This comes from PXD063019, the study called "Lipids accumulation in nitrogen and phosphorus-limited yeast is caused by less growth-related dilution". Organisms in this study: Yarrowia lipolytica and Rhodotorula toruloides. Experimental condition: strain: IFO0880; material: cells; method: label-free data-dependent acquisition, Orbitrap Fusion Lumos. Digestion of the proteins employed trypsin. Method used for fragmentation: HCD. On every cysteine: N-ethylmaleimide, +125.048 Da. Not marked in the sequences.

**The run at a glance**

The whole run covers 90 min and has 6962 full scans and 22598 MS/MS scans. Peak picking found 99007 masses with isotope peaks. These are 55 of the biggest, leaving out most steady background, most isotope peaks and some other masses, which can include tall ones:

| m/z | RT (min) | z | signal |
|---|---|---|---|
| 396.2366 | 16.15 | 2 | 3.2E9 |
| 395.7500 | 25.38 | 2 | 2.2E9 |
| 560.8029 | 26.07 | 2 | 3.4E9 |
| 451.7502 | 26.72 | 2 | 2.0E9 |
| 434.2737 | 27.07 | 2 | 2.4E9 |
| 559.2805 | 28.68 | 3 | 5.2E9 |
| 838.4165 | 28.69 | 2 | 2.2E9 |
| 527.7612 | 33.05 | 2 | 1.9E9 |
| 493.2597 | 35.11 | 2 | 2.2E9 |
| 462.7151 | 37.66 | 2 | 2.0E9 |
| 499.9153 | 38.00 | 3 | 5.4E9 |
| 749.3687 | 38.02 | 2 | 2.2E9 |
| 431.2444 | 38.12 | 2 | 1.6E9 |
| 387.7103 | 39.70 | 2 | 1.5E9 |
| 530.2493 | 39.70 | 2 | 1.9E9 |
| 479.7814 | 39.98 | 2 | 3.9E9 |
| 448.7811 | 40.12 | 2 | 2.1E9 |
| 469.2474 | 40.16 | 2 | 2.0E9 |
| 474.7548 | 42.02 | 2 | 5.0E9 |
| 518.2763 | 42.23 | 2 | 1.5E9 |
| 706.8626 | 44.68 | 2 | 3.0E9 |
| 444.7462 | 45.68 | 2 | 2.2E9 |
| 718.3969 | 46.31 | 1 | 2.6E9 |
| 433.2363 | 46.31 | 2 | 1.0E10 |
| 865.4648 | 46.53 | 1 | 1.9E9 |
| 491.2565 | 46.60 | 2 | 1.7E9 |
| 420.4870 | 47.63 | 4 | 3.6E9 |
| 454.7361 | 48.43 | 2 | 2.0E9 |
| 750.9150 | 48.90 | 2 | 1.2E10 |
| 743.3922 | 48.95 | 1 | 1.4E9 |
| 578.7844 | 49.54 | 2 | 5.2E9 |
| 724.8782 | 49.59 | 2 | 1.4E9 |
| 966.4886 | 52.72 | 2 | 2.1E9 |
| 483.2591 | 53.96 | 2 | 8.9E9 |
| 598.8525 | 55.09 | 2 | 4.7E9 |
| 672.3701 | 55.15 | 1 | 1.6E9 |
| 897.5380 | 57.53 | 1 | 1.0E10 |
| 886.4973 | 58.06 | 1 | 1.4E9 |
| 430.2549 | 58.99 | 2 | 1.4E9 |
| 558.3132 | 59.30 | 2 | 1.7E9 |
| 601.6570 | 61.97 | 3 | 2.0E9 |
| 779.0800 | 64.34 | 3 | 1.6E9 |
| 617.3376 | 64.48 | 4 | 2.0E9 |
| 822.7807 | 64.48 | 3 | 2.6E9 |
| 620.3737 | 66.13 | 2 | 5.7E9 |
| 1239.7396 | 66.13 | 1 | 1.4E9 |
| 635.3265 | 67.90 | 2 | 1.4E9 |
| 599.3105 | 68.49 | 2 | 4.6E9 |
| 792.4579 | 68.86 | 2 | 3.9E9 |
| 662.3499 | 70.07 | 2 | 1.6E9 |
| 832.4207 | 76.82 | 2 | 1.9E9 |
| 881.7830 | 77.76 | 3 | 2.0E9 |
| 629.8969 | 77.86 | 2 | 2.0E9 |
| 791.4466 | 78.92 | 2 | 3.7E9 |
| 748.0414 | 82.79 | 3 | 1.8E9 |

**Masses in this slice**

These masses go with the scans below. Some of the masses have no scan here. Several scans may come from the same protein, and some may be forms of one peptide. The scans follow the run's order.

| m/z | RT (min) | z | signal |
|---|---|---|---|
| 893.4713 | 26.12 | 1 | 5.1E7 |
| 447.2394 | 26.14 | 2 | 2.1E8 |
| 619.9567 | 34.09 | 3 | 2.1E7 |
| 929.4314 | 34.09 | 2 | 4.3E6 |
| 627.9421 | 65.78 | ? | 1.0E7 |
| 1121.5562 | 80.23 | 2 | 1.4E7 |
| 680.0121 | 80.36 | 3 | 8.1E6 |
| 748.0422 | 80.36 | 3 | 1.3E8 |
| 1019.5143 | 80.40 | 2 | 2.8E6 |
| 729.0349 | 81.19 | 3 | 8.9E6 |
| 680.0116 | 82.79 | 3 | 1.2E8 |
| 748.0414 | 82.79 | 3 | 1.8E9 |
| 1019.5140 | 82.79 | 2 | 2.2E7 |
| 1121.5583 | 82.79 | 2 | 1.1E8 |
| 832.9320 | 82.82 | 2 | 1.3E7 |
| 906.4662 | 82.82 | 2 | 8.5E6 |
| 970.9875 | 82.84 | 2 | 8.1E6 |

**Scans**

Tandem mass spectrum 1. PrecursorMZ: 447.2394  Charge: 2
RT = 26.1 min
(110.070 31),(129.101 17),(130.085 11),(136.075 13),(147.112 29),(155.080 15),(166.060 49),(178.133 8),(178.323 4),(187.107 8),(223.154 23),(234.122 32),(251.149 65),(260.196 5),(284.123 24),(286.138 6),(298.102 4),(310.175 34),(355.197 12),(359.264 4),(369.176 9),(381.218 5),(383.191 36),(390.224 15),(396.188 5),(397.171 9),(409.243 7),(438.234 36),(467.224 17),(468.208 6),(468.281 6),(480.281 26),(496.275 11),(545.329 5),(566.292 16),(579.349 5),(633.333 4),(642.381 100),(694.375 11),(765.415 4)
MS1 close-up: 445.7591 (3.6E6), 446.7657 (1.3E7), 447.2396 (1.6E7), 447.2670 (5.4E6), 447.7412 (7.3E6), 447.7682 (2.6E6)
Suggested sequence: QADVAVYK
ID confidence: almost certain, 99%
Also possible: none
From: Elongation factor 1-beta (FGENESH: predicted gene_11.260, A0A0K3CLT6)
Marked peaks:
mz,ion
129.101,y1-H2O
130.085,y1-NH3
136.075,imm. Y
147.112,y1
286.138,internal ADV
298.102,b3-NH3
310.175,y2
396.188,b4-H2O
397.171,b4-NH3
409.243,y3
438.234,parent-H2O^2
467.224,b5-H2O
468.208,b5-NH3
480.281,y4
566.292,b6-H2O
579.349,y5
694.375,y6
765.415,y7

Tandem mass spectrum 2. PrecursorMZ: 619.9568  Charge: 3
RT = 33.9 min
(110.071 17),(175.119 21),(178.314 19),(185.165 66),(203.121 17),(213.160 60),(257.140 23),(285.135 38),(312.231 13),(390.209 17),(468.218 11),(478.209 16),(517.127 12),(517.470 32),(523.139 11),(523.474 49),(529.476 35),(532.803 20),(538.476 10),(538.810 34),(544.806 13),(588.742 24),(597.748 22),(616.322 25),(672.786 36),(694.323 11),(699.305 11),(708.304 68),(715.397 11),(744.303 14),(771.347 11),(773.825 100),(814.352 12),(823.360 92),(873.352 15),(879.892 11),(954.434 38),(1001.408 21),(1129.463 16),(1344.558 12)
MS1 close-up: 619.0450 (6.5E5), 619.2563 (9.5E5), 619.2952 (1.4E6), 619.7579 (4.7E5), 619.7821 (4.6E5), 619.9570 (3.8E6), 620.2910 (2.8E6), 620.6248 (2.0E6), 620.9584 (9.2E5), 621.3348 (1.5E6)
Suggested sequence: VLVMASQQQEHEMGDR
ID confidence: almost certain, 99%
Also possible: none
From: BY PROTMAP: gi|472587108|gb|EMS24607.1| T-complex protein 1 subunit theta [Rhodosporidium toruloides NP11] gi|647394706|emb|CDR35939.1| RHTO0S01e10594g1_1 [Rhodosporidium toruloides] (FGENESH: predicted gene_2.419, A0A0K3C6U1)
Marked peaks:
mz,ion
110.071,imm. H
175.119,y1
185.165,a2
213.160,b2
312.231,b3
478.209,y4
672.786,y11^2
699.305,y12-H2O^2
708.304,y12^2
744.303,y6
773.825,y13^2
814.352,y14-H2O^2
823.360,y14^2
873.352,y7
879.892,y15^2
1001.408,y8
1129.463,y9
1344.558,y11

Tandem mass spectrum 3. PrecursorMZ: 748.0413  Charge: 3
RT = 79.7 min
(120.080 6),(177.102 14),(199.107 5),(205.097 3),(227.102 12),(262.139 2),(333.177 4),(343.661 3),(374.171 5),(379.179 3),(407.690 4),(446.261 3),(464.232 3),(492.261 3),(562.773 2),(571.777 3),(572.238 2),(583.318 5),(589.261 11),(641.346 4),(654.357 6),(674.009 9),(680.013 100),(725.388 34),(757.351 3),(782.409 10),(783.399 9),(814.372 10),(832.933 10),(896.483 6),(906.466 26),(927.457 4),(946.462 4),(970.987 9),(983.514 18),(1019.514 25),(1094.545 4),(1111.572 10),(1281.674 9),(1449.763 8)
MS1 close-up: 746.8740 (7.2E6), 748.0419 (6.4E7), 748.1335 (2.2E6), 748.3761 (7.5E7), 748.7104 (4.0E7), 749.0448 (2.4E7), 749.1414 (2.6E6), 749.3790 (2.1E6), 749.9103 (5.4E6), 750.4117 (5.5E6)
Suggested sequence: GFPEFTNPAGLQSLEAHLADK
ID confidence: almost certain, 99%
Also possible: none
From: Elongation factor 1-beta (FGENESH: predicted gene_11.260, A0A0K3CLT6)
Marked peaks:
mz,ion
120.080,imm. F
177.102,a2
199.107,internal PE-CO
205.097,b2
227.102,internal PE
262.139,y2
333.177,y3
374.171,internal FPE
446.261,y4
492.261,y9^2
583.318,y5
589.261,internal PEFTN
641.346,y12^2
654.357,y6
680.013,y19^3
725.388,y14^2
782.409,y15^2
783.399,y7
832.933,y16^2
896.483,y8
906.466,y17^2
946.462,b18-H2O^2
970.987,y18^2
983.514,y9
1019.514,y19^2
1094.545,y10-NH3
1111.572,y10
1281.674,y12
1449.763,y14

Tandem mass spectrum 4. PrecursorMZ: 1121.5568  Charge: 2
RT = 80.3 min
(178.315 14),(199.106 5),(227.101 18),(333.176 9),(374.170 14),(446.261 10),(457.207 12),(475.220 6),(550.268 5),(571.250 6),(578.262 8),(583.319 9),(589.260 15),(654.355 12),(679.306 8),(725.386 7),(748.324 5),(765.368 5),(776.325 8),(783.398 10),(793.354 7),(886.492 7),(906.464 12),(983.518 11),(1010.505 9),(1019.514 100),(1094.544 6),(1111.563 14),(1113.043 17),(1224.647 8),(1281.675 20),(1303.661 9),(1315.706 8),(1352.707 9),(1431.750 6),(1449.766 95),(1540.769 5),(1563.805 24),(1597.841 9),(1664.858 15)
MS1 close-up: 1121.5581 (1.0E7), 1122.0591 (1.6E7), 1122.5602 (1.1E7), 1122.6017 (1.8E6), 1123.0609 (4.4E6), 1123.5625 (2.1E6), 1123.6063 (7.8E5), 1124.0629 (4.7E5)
Same neutral mass as scan 3, at another charge. Recurring here: that scan's y7, y9, y10, y12, y14, y14^2, y17^2 and y19^2.
Suggested sequence: GFPEFTNPAGLQSLEAHLADK
ID confidence: almost certain, 99%
Also possible: none
From: Elongation factor 1-beta (FGENESH: predicted gene_11.260, A0A0K3CLT6)
Marked peaks:
mz,ion
199.106,internal PE-CO
227.101,internal PE
333.176,y3
374.170,internal FPE
446.261,y4
475.220,internal PEFT
550.268,a5
578.262,b5
583.319,y5
589.260,internal PEFTN
654.355,y6
679.306,b6
725.386,y14^2
776.325,b7-NH3
783.398,y7
793.354,b7
906.464,y17^2
983.518,y9
1010.505,y19-H2O^2
1019.514,y19^2
1094.544,y10-NH3
1111.563,y10
1113.043,parent-NH3^2
1224.647,y11
1281.675,y12
1352.707,y13
1431.750,y14-H2O
1449.766,y14
1563.805,y15
1664.858,y16

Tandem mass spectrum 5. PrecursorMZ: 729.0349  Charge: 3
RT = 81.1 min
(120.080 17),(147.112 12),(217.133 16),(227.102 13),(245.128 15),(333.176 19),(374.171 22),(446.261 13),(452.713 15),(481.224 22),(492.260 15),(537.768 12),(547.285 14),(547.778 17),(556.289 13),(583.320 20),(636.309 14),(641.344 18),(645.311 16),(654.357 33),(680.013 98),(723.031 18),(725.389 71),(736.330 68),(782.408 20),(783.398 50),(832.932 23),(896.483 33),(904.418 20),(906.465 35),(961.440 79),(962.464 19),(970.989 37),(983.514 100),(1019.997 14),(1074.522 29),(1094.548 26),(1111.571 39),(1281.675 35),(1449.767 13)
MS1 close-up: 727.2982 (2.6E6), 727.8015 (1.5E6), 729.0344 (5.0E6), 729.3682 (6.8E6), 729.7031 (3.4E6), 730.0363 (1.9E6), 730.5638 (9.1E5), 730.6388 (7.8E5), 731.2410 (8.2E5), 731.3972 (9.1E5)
Relative to scan 4, this peptide measures about 57.02 Da lighter. Shared peaks include scan 4's y6, y7, y9, y10, y12, y14, y14^2 and y17^2. Shifted by that mass: that scan's b7 to 736.330 (b6 here).
Suggested sequence: FPEFTNPAGLQSLEAHLADK
ID confidence: about even, 50%
Also possible: PFEFTNPAGLQSLEAHLADK (about even, 45%)
These differ by one swap of neighbours.
From: Elongation factor 1-beta (FGENESH: predicted gene_11.260, A0A0K3CLT6), if the peptide is right
Marked peaks, taking the likeliest candidate:
mz,ion
120.080,imm. F
147.112,y1
217.133,a2
227.102,internal PE
245.128,b2
333.176,y3
374.171,b3
446.261,y4
492.260,y9^2
547.285,y10-H2O^2
547.778,y10-NH3^2
556.289,y10^2
583.320,y5
641.344,y12^2
654.357,y6
680.013,y19^3
723.031,parent-H2O^3
725.389,y14^2
736.330,b6
782.408,y15^2
783.398,y7
832.932,y16^2
896.483,y8
904.418,b8
906.465,y17^2
961.440,b9
970.989,y18^2
983.514,y9
1019.997,b19^2
1074.522,b10
1094.548,y10-NH3
1111.571,y10
1281.675,y12
1449.767,y14

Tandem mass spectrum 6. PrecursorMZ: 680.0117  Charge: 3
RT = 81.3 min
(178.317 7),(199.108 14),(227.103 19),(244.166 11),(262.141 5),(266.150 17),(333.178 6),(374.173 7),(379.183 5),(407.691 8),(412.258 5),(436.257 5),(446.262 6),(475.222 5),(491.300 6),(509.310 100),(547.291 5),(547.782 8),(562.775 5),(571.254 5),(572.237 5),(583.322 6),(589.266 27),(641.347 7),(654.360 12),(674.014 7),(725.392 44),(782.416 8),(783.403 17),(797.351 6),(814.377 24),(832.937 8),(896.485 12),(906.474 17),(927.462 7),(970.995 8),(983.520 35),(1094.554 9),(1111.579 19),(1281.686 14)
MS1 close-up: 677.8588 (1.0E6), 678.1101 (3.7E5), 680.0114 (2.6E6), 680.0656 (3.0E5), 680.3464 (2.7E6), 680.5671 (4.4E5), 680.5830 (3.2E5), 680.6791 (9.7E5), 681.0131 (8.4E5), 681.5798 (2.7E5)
Compared with scan 4, the neutral mass is about 204.09 Da lighter. The peaks in common include scan 4's y5, y6, y7, y9, y10, y12, y14^2 and y17^2. Shifted by that mass: scan 4's b5 to 374.173 (b3 here), b6 to 475.222 (b4 here), b7 to 589.266 (b5 here).
Suggested sequence: PEFTNPAGLQSLEAHLADK
ID confidence: almost certain, 99%
Also possible: none
From: Elongation factor 1-beta (FGENESH: predicted gene_11.260, A0A0K3CLT6)
Marked peaks:
mz,ion
199.108,a2
227.103,b2
262.141,y2
333.178,y3
374.173,b3
446.262,y4
475.222,b4
547.291,y10-H2O^2
547.782,y10-NH3^2
571.254,b5-H2O
572.237,b5-NH3
583.322,y5
589.266,b5
641.347,y12^2
654.360,y6
674.014,parent-H2O^3
725.392,y14^2
782.416,y15^2
783.403,y7
797.351,b8-NH3
814.377,b8
832.937,y16^2
896.485,y8
906.474,y17^2
927.462,b9
970.995,y18^2
983.520,y9
1094.554,y10-NH3
1111.579,y10
1281.686,y12

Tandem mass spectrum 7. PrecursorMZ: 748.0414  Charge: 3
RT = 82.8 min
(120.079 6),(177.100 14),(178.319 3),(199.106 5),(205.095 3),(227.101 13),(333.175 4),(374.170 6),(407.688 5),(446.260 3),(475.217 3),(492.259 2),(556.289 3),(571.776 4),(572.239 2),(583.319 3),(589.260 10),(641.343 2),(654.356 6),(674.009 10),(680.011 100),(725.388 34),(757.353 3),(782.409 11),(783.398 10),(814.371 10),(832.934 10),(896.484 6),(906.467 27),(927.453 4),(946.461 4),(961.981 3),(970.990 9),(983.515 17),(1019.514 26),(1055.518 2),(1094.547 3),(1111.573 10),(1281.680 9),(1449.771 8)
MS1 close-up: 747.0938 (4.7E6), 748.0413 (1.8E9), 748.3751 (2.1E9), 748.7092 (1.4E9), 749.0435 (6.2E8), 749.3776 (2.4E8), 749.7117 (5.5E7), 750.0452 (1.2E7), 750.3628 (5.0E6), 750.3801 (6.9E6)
Same precursor as scan 3, but 3 min later. The peaks in common include that scan's y14, y14^2, y15^2, y16^2, y17^2, y18^2, y19^2 and y19^3.
Suggested sequence: GFPEFTNPAGLQSLEAHLADK
ID confidence: almost certain, 99%
Also possible: none
From: Elongation factor 1-beta (FGENESH: predicted gene_11.260, A0A0K3CLT6)
Marked peaks:
mz,ion
120.079,imm. F
177.100,a2
199.106,internal PE-CO
205.095,b2
227.101,internal PE
333.175,y3
374.170,internal FPE
446.260,y4
475.217,internal PEFT
492.259,y9^2
556.289,y10^2
583.319,y5
589.260,internal PEFTN
641.343,y12^2
654.356,y6
680.011,y19^3
725.388,y14^2
782.409,y15^2
783.398,y7
832.934,y16^2
896.484,y8
906.467,y17^2
946.461,b18-H2O^2
961.981,y18-H2O^2
970.990,y18^2
983.515,y9
1019.514,y19^2
1094.547,y10-NH3
1111.573,y10
1281.680,y12
1449.771,y14

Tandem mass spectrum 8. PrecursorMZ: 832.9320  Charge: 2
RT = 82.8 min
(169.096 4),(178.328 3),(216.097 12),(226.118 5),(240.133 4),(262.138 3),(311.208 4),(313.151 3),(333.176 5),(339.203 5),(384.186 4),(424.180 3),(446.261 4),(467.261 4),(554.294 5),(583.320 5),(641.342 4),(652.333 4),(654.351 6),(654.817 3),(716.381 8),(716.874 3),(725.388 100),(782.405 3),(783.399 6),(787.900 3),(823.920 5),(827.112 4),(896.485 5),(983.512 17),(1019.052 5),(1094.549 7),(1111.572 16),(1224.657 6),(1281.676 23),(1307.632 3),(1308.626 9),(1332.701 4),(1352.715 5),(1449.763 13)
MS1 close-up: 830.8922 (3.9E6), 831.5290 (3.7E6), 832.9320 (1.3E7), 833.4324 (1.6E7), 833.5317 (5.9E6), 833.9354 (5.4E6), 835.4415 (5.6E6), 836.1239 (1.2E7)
Relative to scan 6, this peptide measures about 373.16 Da lighter. Recurring here: that scan's y7, y8, y9, y10, y12, y12^2, y14^2 and y15^2. Moved by the same mass: that scan's b5 to 216.097 (b2 here), b9 to 554.294 (b6 here).
Suggested sequence: TNPAGLQSLEAHLADK
ID confidence: almost certain, 99%
Also possible: none
From: Elongation factor 1-beta (FGENESH: predicted gene_11.260, A0A0K3CLT6)
Marked peaks:
mz,ion
169.096,internal PA
216.097,b2
226.118,internal PAG
262.138,y2
313.151,b3
333.176,y3
339.203,internal PAGL
384.186,b4
424.180,b5-NH3
446.261,y4
467.261,internal PAGLQ
554.294,b6
583.320,y5
641.342,y12^2
654.351,y6
716.381,y14-H2O^2
716.874,y14-NH3^2
725.388,y14^2
782.405,y15^2
783.399,y7
823.920,parent-H2O^2
896.485,y8
983.512,y9
1094.549,y10-NH3
1111.572,y10
1224.657,y11
1281.676,y12
1332.701,b13
1352.715,y13
1449.763,y14

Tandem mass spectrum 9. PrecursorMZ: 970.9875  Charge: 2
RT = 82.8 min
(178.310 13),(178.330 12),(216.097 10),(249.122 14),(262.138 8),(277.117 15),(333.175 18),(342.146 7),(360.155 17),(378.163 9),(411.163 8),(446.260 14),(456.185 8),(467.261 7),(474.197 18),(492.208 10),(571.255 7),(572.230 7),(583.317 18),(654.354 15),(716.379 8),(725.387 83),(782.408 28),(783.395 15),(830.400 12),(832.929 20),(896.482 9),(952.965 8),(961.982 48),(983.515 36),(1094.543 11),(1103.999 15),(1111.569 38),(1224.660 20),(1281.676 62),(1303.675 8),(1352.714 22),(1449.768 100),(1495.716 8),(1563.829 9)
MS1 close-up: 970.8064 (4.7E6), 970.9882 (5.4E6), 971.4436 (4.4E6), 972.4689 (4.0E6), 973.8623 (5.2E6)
Against scan 6, the neutral mass is about 97.05 Da lighter. Recurring here: scan 6's y7, y8, y9, y10, y12, y14^2, y15^2 and y16^2. Moved by the same mass: scan 6's b3 to 277.117 (b2 here), b4 to 378.163 (b3 here), b5 to 492.208 (b4 here), b9 to 830.400 (b8 here).
Suggested sequence: EFTNPAGLQSLEAHLADK
ID confidence: almost certain, 99%
Also possible: none
From: Elongation factor 1-beta (FGENESH: predicted gene_11.260, A0A0K3CLT6)
Marked peaks:
mz,ion
216.097,internal TN
249.122,a2
262.138,y2
277.117,b2
333.175,y3
360.155,b3-H2O
378.163,b3
446.260,y4
467.261,internal PAGLQ
474.197,b4-H2O
492.208,b4
571.255,b5-H2O
572.230,b5-NH3
583.317,y5
654.354,y6
716.379,y14-H2O^2
725.387,y14^2
782.408,y15^2
783.395,y7
830.400,b8
832.929,y16^2
896.482,y8
961.982,parent-H2O^2
983.515,y9
1094.543,y10-NH3
1111.569,y10
1224.660,y11
1281.676,y12
1352.714,y13
1449.768,y14
1495.716,b14

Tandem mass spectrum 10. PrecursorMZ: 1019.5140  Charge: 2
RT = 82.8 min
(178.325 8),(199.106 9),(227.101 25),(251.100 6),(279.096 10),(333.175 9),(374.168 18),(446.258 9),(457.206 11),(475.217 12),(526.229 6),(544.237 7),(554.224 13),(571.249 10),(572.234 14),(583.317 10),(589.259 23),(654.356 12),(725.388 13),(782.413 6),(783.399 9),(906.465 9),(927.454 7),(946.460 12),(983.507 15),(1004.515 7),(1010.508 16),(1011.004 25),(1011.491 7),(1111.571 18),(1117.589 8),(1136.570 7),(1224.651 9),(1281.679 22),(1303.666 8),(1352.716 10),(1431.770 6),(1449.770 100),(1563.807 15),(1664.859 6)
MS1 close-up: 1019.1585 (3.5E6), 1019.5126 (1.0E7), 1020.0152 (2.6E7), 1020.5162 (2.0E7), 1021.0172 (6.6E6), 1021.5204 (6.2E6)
The same neutral mass as scan 6, in a different charge state, but 2 min later. Recurring here: that scan's y6, y7, y9, y10, y12, y14^2, y15^2 and y17^2.
Suggested sequence: PEFTNPAGLQSLEAHLADK
ID confidence: almost certain, 99%
Also possible: none
From: Elongation factor 1-beta (FGENESH: predicted gene_11.260, A0A0K3CLT6)
Marked peaks:
mz,ion
199.106,a2
227.101,b2
333.175,y3
374.168,b3
446.258,y4
457.206,b4-H2O
475.217,b4
571.249,b5-H2O
572.234,b5-NH3
583.317,y5
589.259,b5
654.356,y6
725.388,y14^2
782.413,y15^2
783.399,y7
906.465,y17^2
927.454,b9
946.460,b18^2
983.507,y9
1010.508,parent-H2O^2
1011.004,parent-NH3^2
1111.571,y10
1224.651,y11
1281.679,y12
1352.716,y13
1431.770,y14-H2O
1449.770,y14
1563.807,y15
1664.859,y16

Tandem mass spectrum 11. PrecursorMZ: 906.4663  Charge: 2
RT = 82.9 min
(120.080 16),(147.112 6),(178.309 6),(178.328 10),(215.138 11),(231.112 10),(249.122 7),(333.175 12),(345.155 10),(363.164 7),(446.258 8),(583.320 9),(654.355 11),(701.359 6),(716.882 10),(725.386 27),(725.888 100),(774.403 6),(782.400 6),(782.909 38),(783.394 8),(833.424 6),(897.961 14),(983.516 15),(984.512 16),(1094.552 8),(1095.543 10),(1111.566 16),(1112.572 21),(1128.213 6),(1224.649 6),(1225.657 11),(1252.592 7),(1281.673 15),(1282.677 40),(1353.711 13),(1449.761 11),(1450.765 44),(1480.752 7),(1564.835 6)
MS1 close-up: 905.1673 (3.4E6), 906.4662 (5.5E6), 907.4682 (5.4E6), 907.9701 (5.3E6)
Against scan 9, this peptide measures about 129.04 Da lighter. The two peak together, so the shorter may have broken off the longer in the ion source. Recurring here: scan 9's y7, y9, y10, y11, y12, y14, y14^2 and y15^2. Shifted by that mass: scan 9's b3 to 249.122 (b2 here), b4 to 363.164 (b3 here), b8 to 701.359 (b7 here).
Suggested sequence: FTNPAGLQSLEAHLADK
ID confidence: almost certain, 99%
Also possible: none
From: Elongation factor 1-beta (FGENESH: predicted gene_11.260, A0A0K3CLT6)
Marked peaks:
mz,ion
120.080,imm. F
147.112,y1
231.112,b2-H2O
249.122,b2
333.175,y3
345.155,b3-H2O
363.164,b3
446.258,y4
583.320,y5
654.355,y6
701.359,b7
725.386,y14^2
782.400,y15^2
783.394,y7
897.961,parent-NH3^2
983.516,y9
984.512,y9 13C
1094.552,y10-NH3
1111.566,y10
1112.572,y10 13C
1224.649,y11
1281.673,y12
1449.761,y14

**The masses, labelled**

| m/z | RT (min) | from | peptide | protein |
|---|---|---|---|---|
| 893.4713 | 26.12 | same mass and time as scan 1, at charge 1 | QADVAVYK | Elongation factor 1-beta (A0A0K3CLT6) |
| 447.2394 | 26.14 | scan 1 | QADVAVYK | Elongation factor 1-beta (A0A0K3CLT6) |
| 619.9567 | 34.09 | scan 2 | VLVMASQQQEHEMGDR | BY PROTMAP: gi|472587108|gb|EMS24607.1| T-complex protein 1 subunit theta [Rhodosporidium toruloides NP11] gi|647394706|emb|CDR35939.1| RHTO0S01e10594g1_1 [Rhodosporidium toruloides] (A0A0K3C6U1) |
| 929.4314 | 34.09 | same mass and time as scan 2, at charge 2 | VLVMASQQQEHEMGDR | BY PROTMAP: gi|472587108|gb|EMS24607.1| T-complex protein 1 subunit theta [Rhodosporidium toruloides NP11] gi|647394706|emb|CDR35939.1| RHTO0S01e10594g1_1 [Rhodosporidium toruloides] (A0A0K3C6U1) |
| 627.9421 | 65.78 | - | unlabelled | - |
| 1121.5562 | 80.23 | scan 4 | GFPEFTNPAGLQSLEAHLADK | Elongation factor 1-beta (A0A0K3CLT6) |
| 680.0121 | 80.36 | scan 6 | PEFTNPAGLQSLEAHLADK | Elongation factor 1-beta (A0A0K3CLT6) |
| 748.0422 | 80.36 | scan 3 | GFPEFTNPAGLQSLEAHLADK | Elongation factor 1-beta (A0A0K3CLT6) |
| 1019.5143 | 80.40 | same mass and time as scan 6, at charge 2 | PEFTNPAGLQSLEAHLADK | Elongation factor 1-beta (A0A0K3CLT6) |
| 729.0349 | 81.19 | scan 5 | FPEFTNPAGLQSLEAHLADK (uncertain) | Elongation factor 1-beta (A0A0K3CLT6), if the peptide is right |
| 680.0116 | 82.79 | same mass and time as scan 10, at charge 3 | PEFTNPAGLQSLEAHLADK | Elongation factor 1-beta (A0A0K3CLT6) |
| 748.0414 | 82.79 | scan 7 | GFPEFTNPAGLQSLEAHLADK | Elongation factor 1-beta (A0A0K3CLT6) |
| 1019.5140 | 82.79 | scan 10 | PEFTNPAGLQSLEAHLADK | Elongation factor 1-beta (A0A0K3CLT6) |
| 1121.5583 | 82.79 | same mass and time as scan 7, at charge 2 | GFPEFTNPAGLQSLEAHLADK | Elongation factor 1-beta (A0A0K3CLT6) |
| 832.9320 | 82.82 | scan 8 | TNPAGLQSLEAHLADK | Elongation factor 1-beta (A0A0K3CLT6) |
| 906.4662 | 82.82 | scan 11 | FTNPAGLQSLEAHLADK | Elongation factor 1-beta (A0A0K3CLT6) |
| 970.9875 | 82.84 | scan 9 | EFTNPAGLQSLEAHLADK | Elongation factor 1-beta (A0A0K3CLT6) |

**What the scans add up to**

- Scans 1, 3, 4, 6, 7, 8, 9, 10 and 11: 6 peptides of Elongation factor 1-beta (FGENESH: predicted gene_11.260, A0A0K3CLT6). These scans cover residues 2-22 and 32-39 of its 222 residues. Scan 5 may belong here too.